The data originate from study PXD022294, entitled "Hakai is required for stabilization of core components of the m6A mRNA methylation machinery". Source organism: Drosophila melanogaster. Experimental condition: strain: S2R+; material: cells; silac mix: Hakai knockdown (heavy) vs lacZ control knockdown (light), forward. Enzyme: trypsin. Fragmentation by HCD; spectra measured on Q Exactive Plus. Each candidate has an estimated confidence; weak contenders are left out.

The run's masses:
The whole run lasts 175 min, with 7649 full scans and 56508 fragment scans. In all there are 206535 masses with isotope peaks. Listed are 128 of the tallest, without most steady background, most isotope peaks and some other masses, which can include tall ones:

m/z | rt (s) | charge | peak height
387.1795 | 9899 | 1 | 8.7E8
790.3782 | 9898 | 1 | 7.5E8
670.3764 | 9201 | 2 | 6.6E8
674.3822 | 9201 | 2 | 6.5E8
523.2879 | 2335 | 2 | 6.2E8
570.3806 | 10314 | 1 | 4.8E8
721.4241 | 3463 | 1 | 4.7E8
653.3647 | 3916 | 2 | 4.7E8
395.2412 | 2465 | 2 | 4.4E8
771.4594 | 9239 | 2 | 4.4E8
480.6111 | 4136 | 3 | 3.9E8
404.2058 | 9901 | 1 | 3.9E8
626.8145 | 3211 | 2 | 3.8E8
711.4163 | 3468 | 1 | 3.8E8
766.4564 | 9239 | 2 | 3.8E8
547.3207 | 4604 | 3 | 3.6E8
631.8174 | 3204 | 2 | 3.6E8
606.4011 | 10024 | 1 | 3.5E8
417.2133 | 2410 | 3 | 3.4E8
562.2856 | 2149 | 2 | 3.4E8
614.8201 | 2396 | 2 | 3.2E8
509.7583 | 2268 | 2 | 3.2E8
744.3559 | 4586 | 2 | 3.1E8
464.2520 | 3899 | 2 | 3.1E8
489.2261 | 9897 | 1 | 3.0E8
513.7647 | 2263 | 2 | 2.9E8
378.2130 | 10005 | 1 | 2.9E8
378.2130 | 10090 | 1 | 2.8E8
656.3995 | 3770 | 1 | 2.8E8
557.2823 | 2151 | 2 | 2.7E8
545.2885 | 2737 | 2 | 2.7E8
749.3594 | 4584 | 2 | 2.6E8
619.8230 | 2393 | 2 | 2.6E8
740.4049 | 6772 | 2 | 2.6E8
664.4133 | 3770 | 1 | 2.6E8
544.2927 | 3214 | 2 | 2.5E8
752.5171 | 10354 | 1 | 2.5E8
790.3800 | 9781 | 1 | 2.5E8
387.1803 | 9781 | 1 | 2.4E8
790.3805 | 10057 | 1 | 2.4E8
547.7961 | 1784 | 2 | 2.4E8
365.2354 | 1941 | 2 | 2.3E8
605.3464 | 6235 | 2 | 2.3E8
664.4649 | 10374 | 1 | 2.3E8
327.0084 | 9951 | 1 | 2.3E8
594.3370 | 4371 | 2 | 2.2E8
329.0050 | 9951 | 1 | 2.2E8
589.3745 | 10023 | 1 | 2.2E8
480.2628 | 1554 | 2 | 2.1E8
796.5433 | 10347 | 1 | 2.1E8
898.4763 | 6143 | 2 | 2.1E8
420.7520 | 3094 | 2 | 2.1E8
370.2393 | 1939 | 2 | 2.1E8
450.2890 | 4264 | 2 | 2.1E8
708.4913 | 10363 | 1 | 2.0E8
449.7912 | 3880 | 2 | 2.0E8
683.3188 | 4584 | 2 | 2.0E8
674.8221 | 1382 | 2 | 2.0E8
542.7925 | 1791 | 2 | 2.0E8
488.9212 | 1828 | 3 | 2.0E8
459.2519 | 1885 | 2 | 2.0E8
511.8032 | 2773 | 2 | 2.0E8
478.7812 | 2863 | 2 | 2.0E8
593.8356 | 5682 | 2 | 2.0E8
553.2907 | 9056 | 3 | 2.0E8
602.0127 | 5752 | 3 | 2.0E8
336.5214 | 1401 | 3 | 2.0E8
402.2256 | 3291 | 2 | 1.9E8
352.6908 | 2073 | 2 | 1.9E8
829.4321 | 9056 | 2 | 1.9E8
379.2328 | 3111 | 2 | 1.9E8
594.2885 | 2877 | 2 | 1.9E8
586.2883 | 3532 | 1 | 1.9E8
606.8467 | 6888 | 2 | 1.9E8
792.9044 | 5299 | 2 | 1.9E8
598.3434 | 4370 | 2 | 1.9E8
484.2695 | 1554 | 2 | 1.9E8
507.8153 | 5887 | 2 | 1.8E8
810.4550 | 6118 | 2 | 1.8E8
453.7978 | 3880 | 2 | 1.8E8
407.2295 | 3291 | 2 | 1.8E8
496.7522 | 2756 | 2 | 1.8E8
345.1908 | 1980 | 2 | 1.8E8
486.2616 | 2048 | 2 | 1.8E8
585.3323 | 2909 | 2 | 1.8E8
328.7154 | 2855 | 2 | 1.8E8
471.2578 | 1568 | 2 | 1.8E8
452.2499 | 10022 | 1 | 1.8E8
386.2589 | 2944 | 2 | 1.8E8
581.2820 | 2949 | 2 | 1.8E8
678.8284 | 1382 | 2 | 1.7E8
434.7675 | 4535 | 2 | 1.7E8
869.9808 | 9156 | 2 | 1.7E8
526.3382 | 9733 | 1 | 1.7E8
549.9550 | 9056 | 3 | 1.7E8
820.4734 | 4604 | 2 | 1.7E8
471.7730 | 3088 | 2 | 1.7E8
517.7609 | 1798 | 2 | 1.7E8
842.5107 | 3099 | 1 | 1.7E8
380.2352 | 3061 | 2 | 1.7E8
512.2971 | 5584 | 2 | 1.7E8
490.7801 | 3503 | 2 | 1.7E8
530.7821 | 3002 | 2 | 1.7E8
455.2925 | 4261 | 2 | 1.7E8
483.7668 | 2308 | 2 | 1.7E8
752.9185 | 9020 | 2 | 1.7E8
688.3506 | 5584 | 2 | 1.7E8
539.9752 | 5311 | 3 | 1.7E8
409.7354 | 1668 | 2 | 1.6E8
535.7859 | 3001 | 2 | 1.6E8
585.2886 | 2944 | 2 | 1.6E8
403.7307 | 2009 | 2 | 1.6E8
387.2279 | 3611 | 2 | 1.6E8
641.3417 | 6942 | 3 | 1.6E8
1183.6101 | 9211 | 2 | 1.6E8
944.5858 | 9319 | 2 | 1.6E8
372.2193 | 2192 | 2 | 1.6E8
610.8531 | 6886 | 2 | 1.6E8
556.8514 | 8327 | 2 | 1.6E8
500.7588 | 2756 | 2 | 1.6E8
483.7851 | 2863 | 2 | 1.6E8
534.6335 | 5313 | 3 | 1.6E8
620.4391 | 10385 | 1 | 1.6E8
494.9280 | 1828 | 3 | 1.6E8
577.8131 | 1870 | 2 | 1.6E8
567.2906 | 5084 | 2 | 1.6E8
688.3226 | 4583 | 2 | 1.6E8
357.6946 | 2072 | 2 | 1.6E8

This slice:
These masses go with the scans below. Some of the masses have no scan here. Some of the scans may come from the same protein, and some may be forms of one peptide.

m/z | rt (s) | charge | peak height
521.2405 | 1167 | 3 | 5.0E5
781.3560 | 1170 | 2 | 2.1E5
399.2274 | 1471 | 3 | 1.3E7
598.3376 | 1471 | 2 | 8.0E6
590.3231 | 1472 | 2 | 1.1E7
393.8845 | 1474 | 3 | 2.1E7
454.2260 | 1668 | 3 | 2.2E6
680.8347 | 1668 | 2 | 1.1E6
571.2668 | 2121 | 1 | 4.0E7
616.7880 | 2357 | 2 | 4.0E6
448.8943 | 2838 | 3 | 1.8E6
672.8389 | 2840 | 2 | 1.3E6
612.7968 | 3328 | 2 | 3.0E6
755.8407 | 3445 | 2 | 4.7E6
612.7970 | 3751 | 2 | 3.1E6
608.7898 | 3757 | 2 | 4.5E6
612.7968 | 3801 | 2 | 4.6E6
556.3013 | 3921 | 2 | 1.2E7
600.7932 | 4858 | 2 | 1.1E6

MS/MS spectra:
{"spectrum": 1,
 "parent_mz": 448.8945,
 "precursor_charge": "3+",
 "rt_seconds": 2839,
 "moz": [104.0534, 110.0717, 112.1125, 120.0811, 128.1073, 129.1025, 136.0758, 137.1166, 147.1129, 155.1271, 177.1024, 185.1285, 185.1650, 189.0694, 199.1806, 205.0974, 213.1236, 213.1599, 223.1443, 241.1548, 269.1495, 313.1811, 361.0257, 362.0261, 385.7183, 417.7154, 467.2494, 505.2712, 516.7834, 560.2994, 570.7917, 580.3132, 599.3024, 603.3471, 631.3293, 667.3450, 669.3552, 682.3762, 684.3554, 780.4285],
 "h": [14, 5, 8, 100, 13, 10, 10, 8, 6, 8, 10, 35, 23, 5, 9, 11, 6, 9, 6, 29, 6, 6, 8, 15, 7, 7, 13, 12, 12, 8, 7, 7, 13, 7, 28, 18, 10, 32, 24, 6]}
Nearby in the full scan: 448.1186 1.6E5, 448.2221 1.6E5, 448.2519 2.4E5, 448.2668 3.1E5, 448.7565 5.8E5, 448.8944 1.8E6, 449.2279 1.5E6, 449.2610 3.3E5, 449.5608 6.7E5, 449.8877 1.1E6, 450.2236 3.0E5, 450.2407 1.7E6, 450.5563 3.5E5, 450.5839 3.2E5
Ion assignments: 147.1129: y1 | 580.3132: y5 | 667.3450: y6 | 780.4285: y7 | 505.2712: y10++ | 570.7917: y11++ | 599.3024: y12++ | 205.0974: b2 | 129.1025: y1-H2O | 603.3471: y6-CH4SO | 177.1024: a2 | 104.0534: imm. M | 120.0811: imm. F
First choice: FGMGATLSGTM[Oxidation]KK
Reliability: secure, 99%

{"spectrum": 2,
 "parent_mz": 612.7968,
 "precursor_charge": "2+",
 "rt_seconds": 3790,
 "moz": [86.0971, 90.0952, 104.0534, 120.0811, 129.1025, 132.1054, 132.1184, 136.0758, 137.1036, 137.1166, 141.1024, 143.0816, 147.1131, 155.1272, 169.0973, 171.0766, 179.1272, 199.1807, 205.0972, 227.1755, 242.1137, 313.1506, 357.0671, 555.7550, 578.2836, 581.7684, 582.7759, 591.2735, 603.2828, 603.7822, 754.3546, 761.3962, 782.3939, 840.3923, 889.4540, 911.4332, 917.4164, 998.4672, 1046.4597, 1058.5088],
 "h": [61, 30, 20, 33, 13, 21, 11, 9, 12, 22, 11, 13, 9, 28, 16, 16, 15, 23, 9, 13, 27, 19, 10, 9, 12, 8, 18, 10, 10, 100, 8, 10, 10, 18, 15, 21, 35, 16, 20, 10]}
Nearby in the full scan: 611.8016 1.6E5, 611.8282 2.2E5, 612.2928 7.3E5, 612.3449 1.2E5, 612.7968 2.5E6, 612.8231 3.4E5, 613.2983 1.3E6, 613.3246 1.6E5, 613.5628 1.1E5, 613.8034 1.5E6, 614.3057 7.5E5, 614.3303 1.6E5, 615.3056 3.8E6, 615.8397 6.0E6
Ion assignments: 155.1272: y1 | 761.3962: y7 | 889.4540: y9 | 205.0972: b2 | 137.1166: y1-H2O | 603.7822: precursor-H2O++ | 86.0971: imm. L/I | 104.0534: imm. M | 120.0811: imm. F
First choice: FGMGATLSGTM[Oxidation]K[Label:13C(6)15N(2)]
Reliability: favoured, 65%

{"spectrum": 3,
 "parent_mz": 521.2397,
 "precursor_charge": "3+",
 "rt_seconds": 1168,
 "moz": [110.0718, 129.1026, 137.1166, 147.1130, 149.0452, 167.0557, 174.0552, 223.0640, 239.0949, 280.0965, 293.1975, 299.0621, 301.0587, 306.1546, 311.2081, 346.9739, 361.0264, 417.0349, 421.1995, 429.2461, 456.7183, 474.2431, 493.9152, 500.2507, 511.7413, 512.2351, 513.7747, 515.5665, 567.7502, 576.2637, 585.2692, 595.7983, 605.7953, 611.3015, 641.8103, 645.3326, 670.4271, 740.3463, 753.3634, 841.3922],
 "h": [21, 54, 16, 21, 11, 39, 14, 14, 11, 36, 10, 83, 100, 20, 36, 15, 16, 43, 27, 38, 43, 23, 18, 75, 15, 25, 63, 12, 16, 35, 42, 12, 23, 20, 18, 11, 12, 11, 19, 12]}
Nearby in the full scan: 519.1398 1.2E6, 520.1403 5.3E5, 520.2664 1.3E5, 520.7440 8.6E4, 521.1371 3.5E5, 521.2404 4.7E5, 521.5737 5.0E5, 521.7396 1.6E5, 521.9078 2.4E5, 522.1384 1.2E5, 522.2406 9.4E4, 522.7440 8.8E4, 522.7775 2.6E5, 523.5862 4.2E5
Ion assignments: 474.2431: y4 | 611.3015: y5 | 306.1546: y5++ | 740.3463: y6 | 841.3922: y7 | 421.1995: y7++ | 456.7183: y8++ | 585.2692: y10++ | 641.8103: y11++ | 280.0965: b2 | 511.7413: y9-H2O++ | 512.2351: y9-NH3++ | 576.2637: y10-H2O++ | 515.5665: precursor-NH3+++ | 110.0718: imm. H
First choice: KC[Trioxidation]IEQATEHANNR
Reliability: probable, 85%

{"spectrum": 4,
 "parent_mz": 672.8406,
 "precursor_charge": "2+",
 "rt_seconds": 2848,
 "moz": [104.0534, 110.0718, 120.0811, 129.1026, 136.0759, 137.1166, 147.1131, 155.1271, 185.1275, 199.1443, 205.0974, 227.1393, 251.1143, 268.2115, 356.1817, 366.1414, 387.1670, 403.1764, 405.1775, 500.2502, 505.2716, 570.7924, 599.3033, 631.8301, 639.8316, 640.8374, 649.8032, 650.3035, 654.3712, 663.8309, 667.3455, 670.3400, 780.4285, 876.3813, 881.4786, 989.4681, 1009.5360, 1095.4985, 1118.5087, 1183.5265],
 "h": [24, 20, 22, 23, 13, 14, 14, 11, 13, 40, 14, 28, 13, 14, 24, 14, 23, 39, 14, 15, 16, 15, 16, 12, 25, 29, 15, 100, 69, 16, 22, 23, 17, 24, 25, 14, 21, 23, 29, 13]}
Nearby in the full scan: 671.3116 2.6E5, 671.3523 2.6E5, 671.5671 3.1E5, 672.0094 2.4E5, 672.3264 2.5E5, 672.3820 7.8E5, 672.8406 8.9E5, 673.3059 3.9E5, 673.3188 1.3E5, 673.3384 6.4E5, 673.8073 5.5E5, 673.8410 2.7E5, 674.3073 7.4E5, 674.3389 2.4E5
Same neutral mass as scan 1, at another charge and at about the same time. Recurring here: scan 1's b2, y1, y6, y7, y10++, y11++ and y12++.
Ion assignments: 147.1131: y1 | 667.3455: y6 | 780.4285: y7 | 881.4786: y8 | 1009.5360: y10 | 505.2716: y10++ | 570.7924: y11++ | 599.3033: y12++ | 205.0974: b2 | 129.1026: y1-H2O | 640.8374: precursor-CH4SO++ | 663.8309: precursor-H2O++ | 104.0534: imm. M | 120.0811: imm. F
First choice: FGMGATLSGTM[Oxidation]KK
Reliability: secure, 99%

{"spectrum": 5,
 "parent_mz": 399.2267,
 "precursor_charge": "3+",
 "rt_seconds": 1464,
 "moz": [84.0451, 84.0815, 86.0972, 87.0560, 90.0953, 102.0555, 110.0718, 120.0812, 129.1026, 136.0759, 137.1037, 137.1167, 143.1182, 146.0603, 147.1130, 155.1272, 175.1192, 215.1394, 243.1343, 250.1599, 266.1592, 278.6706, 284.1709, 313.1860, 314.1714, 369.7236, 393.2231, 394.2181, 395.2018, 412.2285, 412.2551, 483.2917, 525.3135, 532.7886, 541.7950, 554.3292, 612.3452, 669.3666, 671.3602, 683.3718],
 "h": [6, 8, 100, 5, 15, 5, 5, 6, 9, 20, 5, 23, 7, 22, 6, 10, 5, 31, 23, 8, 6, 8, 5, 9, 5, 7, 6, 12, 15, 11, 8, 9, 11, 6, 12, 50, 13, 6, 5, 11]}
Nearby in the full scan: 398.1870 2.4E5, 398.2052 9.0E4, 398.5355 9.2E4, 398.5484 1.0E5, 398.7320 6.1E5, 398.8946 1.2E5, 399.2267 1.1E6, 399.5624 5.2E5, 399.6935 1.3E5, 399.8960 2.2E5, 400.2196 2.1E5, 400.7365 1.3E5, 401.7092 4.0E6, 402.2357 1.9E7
Ion assignments: 155.1272: y1 | 284.1709: y2 | 412.2285: y3 | 525.3135: y4 | 612.3452: y5 | 669.3666: y6 | 541.7950: y9++ | 671.3602: b6 | 137.1167: y1-H2O | 266.1592: y2-H2O | 394.2181: y3-H2O | 395.2018: y3-NH3 | 532.7886: y9-H2O++ | 393.2231: precursor-H2O+++ | 84.0451: imm. E-H2O | 86.0972: imm. L/I | 87.0560: imm. N | 102.0555: imm. E | 136.0759: imm. Y
First choice: LK[Label:13C(6)15N(2)]NYGSIQEK[Label:13C(6)15N(2)]
Reliability: secure, 99%

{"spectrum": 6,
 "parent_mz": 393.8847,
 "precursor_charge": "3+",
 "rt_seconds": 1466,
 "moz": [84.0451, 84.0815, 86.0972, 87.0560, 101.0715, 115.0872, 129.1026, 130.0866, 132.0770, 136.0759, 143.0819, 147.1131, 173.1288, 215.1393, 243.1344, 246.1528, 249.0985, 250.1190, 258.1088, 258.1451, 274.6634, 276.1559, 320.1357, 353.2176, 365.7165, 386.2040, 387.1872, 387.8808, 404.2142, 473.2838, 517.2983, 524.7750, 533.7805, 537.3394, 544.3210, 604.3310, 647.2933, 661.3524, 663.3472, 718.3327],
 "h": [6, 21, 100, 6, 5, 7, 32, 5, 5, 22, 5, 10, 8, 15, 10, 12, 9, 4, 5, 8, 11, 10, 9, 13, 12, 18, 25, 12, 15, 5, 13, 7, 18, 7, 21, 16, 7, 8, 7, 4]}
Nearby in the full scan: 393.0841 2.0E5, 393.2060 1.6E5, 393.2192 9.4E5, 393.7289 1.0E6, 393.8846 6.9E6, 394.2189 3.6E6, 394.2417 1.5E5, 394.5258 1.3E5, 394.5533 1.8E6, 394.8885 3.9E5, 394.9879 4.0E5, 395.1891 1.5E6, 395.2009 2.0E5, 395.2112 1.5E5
Ion assignments: 147.1131: y1 | 276.1559: y2 | 404.2142: y3 | 517.2983: y4 | 604.3310: y5 | 661.3524: y6 | 533.7805: y9++ | 663.3472: b6 | 129.1026: y1-H2O | 130.0866: y1-NH3 | 258.1451: y2-H2O | 386.2040: y3-H2O | 387.1872: y3-NH3 | 524.7750: y9-H2O++ | 387.8808: precursor-H2O+++ | 258.1088: int QE | 84.0451: imm. E-H2O | 84.0815: imm. K-NH3 | 86.0972: imm. L/I | 87.0560: imm. N | 101.0715: imm. Q | 136.0759: imm. Y
First choice: LKNYGSIQEK
Reliability: secure, 99%

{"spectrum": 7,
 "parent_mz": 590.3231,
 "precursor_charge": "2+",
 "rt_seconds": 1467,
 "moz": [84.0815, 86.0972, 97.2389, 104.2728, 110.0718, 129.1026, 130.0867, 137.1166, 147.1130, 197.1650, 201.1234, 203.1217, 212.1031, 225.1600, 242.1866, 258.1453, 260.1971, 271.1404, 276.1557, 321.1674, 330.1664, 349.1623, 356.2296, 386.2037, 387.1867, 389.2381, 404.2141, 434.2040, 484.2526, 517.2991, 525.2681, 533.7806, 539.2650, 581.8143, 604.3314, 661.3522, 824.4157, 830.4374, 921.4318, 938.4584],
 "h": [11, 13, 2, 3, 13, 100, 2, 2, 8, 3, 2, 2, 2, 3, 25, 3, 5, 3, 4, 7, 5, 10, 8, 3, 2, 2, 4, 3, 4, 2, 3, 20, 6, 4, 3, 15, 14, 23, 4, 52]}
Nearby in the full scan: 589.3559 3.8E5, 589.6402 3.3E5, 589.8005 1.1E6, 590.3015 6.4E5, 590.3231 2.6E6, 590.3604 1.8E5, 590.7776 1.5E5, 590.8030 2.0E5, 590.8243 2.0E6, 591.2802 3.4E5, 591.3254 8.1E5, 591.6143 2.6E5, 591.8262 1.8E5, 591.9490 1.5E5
Same neutral mass as scan 6, at another charge and at about the same time. The peaks in common include that scan's y1, y2, y3, y4, y5, y6 and y9++.
Ion assignments: 147.1130: y1 | 276.1557: y2 | 404.2141: y3 | 517.2991: y4 | 604.3314: y5 | 661.3522: y6 | 824.4157: y7 | 938.4584: y8 | 533.7806: y9++ | 242.1866: b2 | 356.2296: b3 | 129.1026: y1-H2O | 130.0867: y1-NH3 | 258.1453: y2-H2O | 386.2037: y3-H2O | 387.1867: y3-NH3 | 921.4318: y8-NH3 | 525.2681: y9-NH3++ | 225.1600: b2-NH3 | 581.8143: precursor-NH3++ | 201.1234: int SI | 84.0815: imm. K-NH3 | 86.0972: imm. L/I
First choice: LKNYGSIQEK
Reliability: secure, 99%

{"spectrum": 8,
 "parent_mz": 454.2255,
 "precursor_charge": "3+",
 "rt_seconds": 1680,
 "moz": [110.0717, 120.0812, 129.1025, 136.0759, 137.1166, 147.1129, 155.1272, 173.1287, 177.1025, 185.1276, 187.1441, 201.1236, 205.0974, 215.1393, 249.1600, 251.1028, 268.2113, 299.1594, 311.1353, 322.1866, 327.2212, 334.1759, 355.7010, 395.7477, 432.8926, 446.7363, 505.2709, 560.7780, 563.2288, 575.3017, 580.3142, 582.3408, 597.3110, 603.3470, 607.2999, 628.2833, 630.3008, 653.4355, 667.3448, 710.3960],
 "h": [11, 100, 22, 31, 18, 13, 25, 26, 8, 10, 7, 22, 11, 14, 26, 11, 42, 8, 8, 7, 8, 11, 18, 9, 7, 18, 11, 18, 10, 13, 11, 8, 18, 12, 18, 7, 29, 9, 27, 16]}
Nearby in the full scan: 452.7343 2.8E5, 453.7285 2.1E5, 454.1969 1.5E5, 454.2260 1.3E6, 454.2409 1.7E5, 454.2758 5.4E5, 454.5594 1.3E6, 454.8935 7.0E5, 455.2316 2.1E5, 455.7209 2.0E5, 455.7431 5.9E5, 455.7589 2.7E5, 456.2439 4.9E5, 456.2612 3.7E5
Relative to scan 4, the neutral mass is about 15.99 Da heavier. Shared peaks include that scan's b2, y1, y6 and y10++. Moved by the same mass, divided by the ion's charge: scan 4's y12++ to 607.2999.
Ion assignments: 147.1129: y1 | 580.3142: y5 | 667.3448: y6 | 334.1759: y6++ | 505.2709: y10++ | 607.2999: y12++ | 205.0974: b2 | 129.1025: y1-H2O | 603.3470: y6-CH4SO | 575.3017: y12-CH4SO++ | 563.2288: b6-H2O | 177.1025: a2 | 432.8926: precursor-CH4SO+++ | 120.0812: imm. F
First choice: FGM[Oxidation]GATLSGTM[Oxidation]KK
Reliability: secure, 99%

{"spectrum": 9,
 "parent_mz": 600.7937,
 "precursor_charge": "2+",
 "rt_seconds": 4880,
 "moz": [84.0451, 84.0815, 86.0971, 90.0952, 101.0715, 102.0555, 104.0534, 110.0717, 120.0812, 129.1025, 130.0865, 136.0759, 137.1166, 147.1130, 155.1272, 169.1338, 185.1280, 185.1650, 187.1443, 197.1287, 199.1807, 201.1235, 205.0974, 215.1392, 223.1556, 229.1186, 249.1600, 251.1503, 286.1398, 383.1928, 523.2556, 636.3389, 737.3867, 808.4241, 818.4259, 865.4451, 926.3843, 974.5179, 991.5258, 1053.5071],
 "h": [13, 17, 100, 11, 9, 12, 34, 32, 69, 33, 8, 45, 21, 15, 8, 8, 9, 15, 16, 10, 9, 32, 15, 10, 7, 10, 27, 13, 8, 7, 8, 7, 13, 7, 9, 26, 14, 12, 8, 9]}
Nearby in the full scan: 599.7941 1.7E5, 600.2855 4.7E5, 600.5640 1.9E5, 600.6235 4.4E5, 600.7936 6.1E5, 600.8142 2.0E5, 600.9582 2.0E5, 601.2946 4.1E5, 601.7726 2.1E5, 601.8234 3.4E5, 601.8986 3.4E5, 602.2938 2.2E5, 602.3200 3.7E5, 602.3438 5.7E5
Against scan 1, this peptide measures about 144.09 Da lighter. Recurring here: that scan's b2 and y1. Shifted by that mass: scan 1's y6 to 523.2556 (y5 here), y7 to 636.3389 (y6 here).
Ion assignments: 147.1130: y1 | 523.2556: y5 | 636.3389: y6 | 737.3867: y7 | 808.4241: y8 | 865.4451: y9 | 1053.5071: y11 | 205.0974: b2 | 129.1025: y1-H2O | 130.0865: y1-NH3 | 187.1443: int TL-CO | 197.1287: int TL-H2O | 201.1235: int LS | 215.1392: int TL | 84.0815: imm. K-NH3 | 86.0971: imm. L/I | 104.0534: imm. M | 120.0812: imm. F
First choice: FGMGATLSGTMK
Reliability: secure, 99%

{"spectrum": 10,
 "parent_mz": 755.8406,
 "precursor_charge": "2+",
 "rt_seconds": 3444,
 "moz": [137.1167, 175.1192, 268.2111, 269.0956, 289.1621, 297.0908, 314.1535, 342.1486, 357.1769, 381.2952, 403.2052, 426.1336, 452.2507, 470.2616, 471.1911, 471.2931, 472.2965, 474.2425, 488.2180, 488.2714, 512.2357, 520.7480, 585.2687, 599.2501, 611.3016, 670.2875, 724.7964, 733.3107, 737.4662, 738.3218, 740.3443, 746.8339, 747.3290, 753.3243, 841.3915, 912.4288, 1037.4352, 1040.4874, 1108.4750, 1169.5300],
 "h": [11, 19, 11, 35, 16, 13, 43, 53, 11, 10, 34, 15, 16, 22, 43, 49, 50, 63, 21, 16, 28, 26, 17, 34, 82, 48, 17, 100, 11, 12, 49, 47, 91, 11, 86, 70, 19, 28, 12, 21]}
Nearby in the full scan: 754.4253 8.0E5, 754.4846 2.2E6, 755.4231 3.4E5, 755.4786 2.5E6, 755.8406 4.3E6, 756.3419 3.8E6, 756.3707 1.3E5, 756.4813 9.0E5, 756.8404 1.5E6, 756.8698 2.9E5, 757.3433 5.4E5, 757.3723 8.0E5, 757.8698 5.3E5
Relative to scan 3, this peptide measures about 51.03 Da lighter. Shared peaks include scan 3's y4, y5, y6, y7 and y10++.
Ion assignments: 175.1192: y1 | 289.1621: y2 | 403.2052: y3 | 474.2425: y4 | 611.3016: y5 | 740.3443: y6 | 841.3915: y7 | 912.4288: y8 | 1040.4874: y9 | 520.7480: y9++ | 1169.5300: y10 | 585.2687: y10++ | 342.1486: b2 | 471.1911: b3 | 599.2501: b4 | 670.2875: b5 | 1037.4352: b8 | 1108.4750: b9 | 512.2357: y9-NH3++ | 753.3243: b6-H2O | 314.1535: a2 | 746.8339: precursor-H2O++ | 747.3290: precursor-NH3++
First choice: C[Nethylmaleimide]IEQATEHANNR
Reliability: secure, 99%

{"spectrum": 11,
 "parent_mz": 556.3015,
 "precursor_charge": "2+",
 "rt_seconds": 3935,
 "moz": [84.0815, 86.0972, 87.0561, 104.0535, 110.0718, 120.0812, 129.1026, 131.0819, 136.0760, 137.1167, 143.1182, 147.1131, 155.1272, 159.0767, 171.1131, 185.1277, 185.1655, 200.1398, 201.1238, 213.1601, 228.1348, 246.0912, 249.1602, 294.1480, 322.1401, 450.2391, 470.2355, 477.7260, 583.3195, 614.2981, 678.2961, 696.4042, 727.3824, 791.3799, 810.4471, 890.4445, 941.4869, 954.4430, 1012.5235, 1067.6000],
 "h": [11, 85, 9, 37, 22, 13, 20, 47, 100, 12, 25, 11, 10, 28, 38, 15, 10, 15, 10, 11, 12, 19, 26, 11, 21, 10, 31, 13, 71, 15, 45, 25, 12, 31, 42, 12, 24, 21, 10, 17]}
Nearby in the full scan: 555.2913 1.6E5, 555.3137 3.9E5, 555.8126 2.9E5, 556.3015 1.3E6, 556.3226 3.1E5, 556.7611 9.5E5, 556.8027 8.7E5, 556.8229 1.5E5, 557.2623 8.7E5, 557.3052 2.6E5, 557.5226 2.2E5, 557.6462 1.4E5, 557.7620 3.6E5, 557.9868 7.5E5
Ion assignments: 185.1277: y1 | 470.2355: y4 | 583.3195: y5 | 696.4042: y6 | 810.4471: y7 | 941.4869: y8 | 1012.5235: y9 | 171.1131: b2 | 143.1182: a2 | 200.1398: int NI-CO | 228.1348: int NI | 246.0912: int MN | 86.0972: imm. L/I | 87.0561: imm. N | 104.0535: imm. M
First choice: VAMNILNNGR[Label:13C(6)15N(4)]
Reliability: secure, 99%

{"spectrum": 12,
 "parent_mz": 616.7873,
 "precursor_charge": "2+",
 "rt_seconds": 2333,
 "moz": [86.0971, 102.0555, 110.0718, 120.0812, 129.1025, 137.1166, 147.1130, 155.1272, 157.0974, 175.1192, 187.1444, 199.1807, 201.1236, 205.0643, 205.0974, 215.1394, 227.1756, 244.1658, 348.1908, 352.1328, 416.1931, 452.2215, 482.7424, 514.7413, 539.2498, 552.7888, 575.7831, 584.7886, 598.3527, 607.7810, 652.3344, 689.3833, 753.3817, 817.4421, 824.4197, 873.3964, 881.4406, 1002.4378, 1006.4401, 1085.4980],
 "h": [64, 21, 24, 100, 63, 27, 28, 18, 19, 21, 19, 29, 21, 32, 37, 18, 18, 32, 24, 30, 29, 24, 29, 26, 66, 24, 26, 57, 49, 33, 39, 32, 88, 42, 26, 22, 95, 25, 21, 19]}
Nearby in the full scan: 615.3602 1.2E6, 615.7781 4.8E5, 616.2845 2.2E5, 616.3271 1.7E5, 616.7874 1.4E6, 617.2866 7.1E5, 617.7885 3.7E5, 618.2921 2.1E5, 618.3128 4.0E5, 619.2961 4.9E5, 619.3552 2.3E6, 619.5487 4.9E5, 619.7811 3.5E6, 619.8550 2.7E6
Compared with scan 9, this peptide measures about 31.99 Da heavier. Shared peaks include scan 9's b2 and y1. Shifted by that mass: scan 9's y11 to 1085.4980.
Ion assignments: 147.1130: y1 | 452.2215: y4 | 539.2498: y5 | 652.3344: y6 | 753.3817: y7 | 824.4197: y8 | 881.4406: y9 | 514.7413: y10++ | 1085.4980: y11 | 205.0974: b2 | 352.1328: b3 | 129.1025: y1-H2O | 689.3833: y7-CH4SO | 817.4421: y9-CH4SO | 482.7424: y10-CH4SO++ | 416.1931: b5-CH4SO | 584.7886: precursor-CH4SO++ | 607.7810: precursor-H2O++ | 187.1444: int TL-CO | 201.1236: int LS | 205.0643: int GM[Oxidation] | 215.1394: int TL | 86.0971: imm. L/I | 120.0812: imm. F
First choice: FGM[Oxidation]GATLSGTM[Oxidation]K
Reliability: secure, 99%

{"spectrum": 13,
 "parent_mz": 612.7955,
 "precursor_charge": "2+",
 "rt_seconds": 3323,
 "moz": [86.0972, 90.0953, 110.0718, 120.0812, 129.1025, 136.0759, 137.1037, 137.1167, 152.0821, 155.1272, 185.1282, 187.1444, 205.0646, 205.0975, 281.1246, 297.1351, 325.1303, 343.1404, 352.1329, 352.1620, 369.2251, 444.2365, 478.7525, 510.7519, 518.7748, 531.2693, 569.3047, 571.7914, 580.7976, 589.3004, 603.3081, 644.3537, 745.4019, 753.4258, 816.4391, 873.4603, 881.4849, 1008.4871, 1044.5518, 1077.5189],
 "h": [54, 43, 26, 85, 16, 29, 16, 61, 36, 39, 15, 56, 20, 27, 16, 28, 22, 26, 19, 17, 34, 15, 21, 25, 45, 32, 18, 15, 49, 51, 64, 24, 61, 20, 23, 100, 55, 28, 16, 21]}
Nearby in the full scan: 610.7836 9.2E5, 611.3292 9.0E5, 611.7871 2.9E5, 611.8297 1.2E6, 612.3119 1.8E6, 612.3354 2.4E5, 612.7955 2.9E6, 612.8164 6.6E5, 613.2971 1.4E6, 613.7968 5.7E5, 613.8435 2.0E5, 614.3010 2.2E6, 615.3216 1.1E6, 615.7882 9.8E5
Relative to scan 12, this peptide measures about 7.98 Da lighter. Recurring here: that scan's b2 and b3. Shifted by that mass: scan 12's y4 to 444.2365, y5 to 531.2693, y6 to 644.3537, y7 to 745.4019, y8 to 816.4391.
Ion assignments: 155.1272: y1 | 444.2365: y4 | 531.2693: y5 | 644.3537: y6 | 745.4019: y7 | 816.4391: y8 | 873.4603: y9 | 510.7519: y10++ | 1077.5189: y11 | 205.0975: b2 | 352.1329: b3 | 137.1167: y1-H2O | 478.7525: y10-CH4SO++ | 580.7976: precursor-CH4SO++ | 86.0972: imm. L/I | 120.0812: imm. F
First choice: FGM[Oxidation]GATLSGTMK[Label:13C(6)15N(2)]
Reliability: secure, 99%

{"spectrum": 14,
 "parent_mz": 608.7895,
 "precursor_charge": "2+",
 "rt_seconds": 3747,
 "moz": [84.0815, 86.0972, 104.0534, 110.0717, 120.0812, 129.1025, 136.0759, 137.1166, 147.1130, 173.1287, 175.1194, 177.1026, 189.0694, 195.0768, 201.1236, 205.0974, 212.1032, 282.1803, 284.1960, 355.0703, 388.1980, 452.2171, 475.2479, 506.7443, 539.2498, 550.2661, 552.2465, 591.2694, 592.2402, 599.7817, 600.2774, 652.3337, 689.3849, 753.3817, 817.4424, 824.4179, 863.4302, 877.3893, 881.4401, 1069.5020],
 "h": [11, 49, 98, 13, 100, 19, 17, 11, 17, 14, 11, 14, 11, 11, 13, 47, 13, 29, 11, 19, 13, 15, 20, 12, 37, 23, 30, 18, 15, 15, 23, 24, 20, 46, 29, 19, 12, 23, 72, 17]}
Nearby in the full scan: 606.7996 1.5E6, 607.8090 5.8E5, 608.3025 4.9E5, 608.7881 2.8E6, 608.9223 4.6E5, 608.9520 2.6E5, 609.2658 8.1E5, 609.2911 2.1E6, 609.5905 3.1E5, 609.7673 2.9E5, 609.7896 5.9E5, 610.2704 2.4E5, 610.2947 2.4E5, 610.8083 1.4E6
Compared with scan 12, this peptide measures about 16.00 Da lighter. The peaks in common include that scan's b2, y1, y4, y5, y6, y7, y8 and y9. Moved by the same mass, divided by the ion's charge: that scan's y10++ to 506.7443, y11 to 1069.5020.
Ion assignments: 147.1130: y1 | 452.2171: y4 | 539.2498: y5 | 652.3337: y6 | 753.3817: y7 | 824.4179: y8 | 881.4401: y9 | 506.7443: y10++ | 1069.5020: y11 | 205.0974: b2 | 129.1025: y1-H2O | 475.2479: y5-CH4SO | 689.3849: y7-CH4SO | 817.4424: y9-CH4SO | 863.4302: y9-H2O | 177.1026: a2 | 599.7817: precursor-H2O++ | 600.2774: precursor-NH3++ | 173.1287: int LS-CO | 189.0694: int GM | 201.1236: int LS | 84.0815: imm. K-NH3 | 86.0972: imm. L/I | 104.0534: imm. M | 120.0812: imm. F
First choice: FGMGATLSGTM[Oxidation]K
Reliability: secure, 99%

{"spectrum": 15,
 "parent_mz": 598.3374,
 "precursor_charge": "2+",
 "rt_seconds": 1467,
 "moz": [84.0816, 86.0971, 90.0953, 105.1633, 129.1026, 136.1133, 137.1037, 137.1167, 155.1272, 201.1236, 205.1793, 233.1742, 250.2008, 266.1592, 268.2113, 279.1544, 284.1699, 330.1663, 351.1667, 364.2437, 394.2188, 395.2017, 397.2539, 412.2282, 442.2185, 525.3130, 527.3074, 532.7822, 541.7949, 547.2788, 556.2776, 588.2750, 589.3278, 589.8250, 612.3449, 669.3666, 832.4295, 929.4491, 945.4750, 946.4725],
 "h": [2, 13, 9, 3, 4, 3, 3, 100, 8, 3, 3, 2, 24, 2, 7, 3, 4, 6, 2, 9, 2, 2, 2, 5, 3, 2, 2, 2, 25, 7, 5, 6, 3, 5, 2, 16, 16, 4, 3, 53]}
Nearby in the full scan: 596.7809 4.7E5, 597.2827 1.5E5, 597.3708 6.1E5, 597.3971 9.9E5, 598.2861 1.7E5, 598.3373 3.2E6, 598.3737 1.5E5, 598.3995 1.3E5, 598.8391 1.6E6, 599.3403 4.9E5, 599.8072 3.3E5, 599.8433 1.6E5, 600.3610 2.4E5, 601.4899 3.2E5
The same neutral mass as scan 5, at another charge and at about the same time. The peaks in common include that scan's y1, y2, y3, y4, y5, y6 and y9++.
Ion assignments: 155.1272: y1 | 284.1699: y2 | 412.2282: y3 | 525.3130: y4 | 612.3449: y5 | 669.3666: y6 | 832.4295: y7 | 946.4725: y8 | 541.7949: y9++ | 250.2008: b2 | 364.2437: b3 | 527.3074: b4 | 137.1167: y1-H2O | 266.1592: y2-H2O | 394.2188: y3-H2O | 395.2017: y3-NH3 | 929.4491: y8-NH3 | 233.1742: b2-NH3 | 589.3278: precursor-H2O++ | 589.8250: precursor-NH3++ | 201.1236: int SI | 86.0971: imm. L/I
First choice: LK[Label:13C(6)15N(2)]NYGSIQEK[Label:13C(6)15N(2)]
Reliability: secure, 99%

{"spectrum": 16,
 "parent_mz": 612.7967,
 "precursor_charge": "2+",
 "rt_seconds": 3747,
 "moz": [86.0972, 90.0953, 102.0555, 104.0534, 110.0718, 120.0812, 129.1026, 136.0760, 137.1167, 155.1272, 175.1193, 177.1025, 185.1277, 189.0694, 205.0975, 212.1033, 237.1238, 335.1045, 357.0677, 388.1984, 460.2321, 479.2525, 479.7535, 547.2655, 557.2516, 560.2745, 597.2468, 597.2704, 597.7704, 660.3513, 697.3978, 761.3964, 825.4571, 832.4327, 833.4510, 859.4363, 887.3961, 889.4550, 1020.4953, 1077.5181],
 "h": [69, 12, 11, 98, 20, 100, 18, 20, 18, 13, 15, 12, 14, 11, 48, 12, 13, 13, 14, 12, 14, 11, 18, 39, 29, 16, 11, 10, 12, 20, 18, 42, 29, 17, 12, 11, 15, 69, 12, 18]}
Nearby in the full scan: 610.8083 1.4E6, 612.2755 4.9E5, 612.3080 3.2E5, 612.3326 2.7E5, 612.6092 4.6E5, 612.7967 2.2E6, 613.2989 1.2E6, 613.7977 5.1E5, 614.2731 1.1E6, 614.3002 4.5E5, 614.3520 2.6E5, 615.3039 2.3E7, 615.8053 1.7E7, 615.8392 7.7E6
The same precursor as scan 13, but 7 min later. A modification may sit on another residue here, which would move the fragments between the two sites. The peaks in common include scan 13's b2, y1 and y11.
Ion assignments: 155.1272: y1 | 460.2321: y4 | 547.2655: y5 | 660.3513: y6 | 761.3964: y7 | 832.4327: y8 | 889.4550: y9 | 1020.4953: y10 | 1077.5181: y11 | 205.0975: b2 | 137.1167: y1-H2O | 697.3978: y7-CH4SO | 825.4571: y9-CH4SO | 177.1025: a2 | 189.0694: int GM | 86.0972: imm. L/I | 104.0534: imm. M | 120.0812: imm. F
First choice: FGMGATLSGTM[Oxidation]K[Label:13C(6)15N(2)]
Reliability: secure, 99%

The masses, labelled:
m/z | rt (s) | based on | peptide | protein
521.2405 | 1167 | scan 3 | KC[Trioxidation]IEQATEHANNR | Very long-chain specific acyl-CoA dehydrogenase, mitochondrial (C9QPI7)
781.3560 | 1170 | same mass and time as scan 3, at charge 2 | KC[Trioxidation]IEQATEHANNR | Very long-chain specific acyl-CoA dehydrogenase, mitochondrial (C9QPI7)
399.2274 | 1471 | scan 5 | LK[Label:13C(6)15N(2)]NYGSIQEK[Label:13C(6)15N(2)] | Very long-chain specific acyl-CoA dehydrogenase, mitochondrial (C9QPI7)
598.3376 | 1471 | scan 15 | LK[Label:13C(6)15N(2)]NYGSIQEK[Label:13C(6)15N(2)] | Very long-chain specific acyl-CoA dehydrogenase, mitochondrial (C9QPI7)
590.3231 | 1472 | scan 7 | LKNYGSIQEK | Very long-chain specific acyl-CoA dehydrogenase, mitochondrial (C9QPI7)
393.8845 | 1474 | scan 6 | LKNYGSIQEK | Very long-chain specific acyl-CoA dehydrogenase, mitochondrial (C9QPI7)
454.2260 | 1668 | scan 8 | FGM[Oxidation]GATLSGTM[Oxidation]KK | Very long-chain specific acyl-CoA dehydrogenase, mitochondrial (C9QPI7)
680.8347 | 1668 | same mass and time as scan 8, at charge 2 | FGM[Oxidation]GATLSGTM[Oxidation]KK | Very long-chain specific acyl-CoA dehydrogenase, mitochondrial (C9QPI7)
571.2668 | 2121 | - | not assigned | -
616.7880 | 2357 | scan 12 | FGM[Oxidation]GATLSGTM[Oxidation]K | Very long-chain specific acyl-CoA dehydrogenase, mitochondrial (C9QPI7)
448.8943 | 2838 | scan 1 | FGMGATLSGTM[Oxidation]KK | Very long-chain specific acyl-CoA dehydrogenase, mitochondrial (C9QPI7)
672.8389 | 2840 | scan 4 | FGMGATLSGTM[Oxidation]KK | Very long-chain specific acyl-CoA dehydrogenase, mitochondrial (C9QPI7)
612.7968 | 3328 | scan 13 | FGM[Oxidation]GATLSGTMK[Label:13C(6)15N(2)] | Very long-chain specific acyl-CoA dehydrogenase, mitochondrial (C9QPI7)
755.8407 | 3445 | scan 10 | C[Nethylmaleimide]IEQATEHANNR | Very long-chain specific acyl-CoA dehydrogenase, mitochondrial (C9QPI7)
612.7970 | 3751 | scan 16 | FGMGATLSGTM[Oxidation]K[Label:13C(6)15N(2)] | Very long-chain specific acyl-CoA dehydrogenase, mitochondrial (C9QPI7)
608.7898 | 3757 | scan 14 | FGMGATLSGTM[Oxidation]K | Very long-chain specific acyl-CoA dehydrogenase, mitochondrial (C9QPI7)
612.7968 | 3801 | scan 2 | FGMGATLSGTM[Oxidation]K[Label:13C(6)15N(2)] (uncertain) | Very long-chain specific acyl-CoA dehydrogenase, mitochondrial (C9QPI7), if the peptide is right
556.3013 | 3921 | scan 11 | VAMNILNNGR[Label:13C(6)15N(4)] | Very long-chain specific acyl-CoA dehydrogenase, mitochondrial (C9QPI7)
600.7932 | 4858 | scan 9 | FGMGATLSGTMK | Very long-chain specific acyl-CoA dehydrogenase, mitochondrial (C9QPI7)

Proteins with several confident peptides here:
- Scans 1, 3, 4, 5, 6, 7, 8, 9, 10, 11, 12, 13, 14, 15 and 16: 6 peptides of Very long-chain specific acyl-CoA dehydrogenase, mitochondrial (CG7461-RB, C9QPI7). These scans cover residues 322-356 and 363-372 of its 644 residues. Scan 2 may belong here too.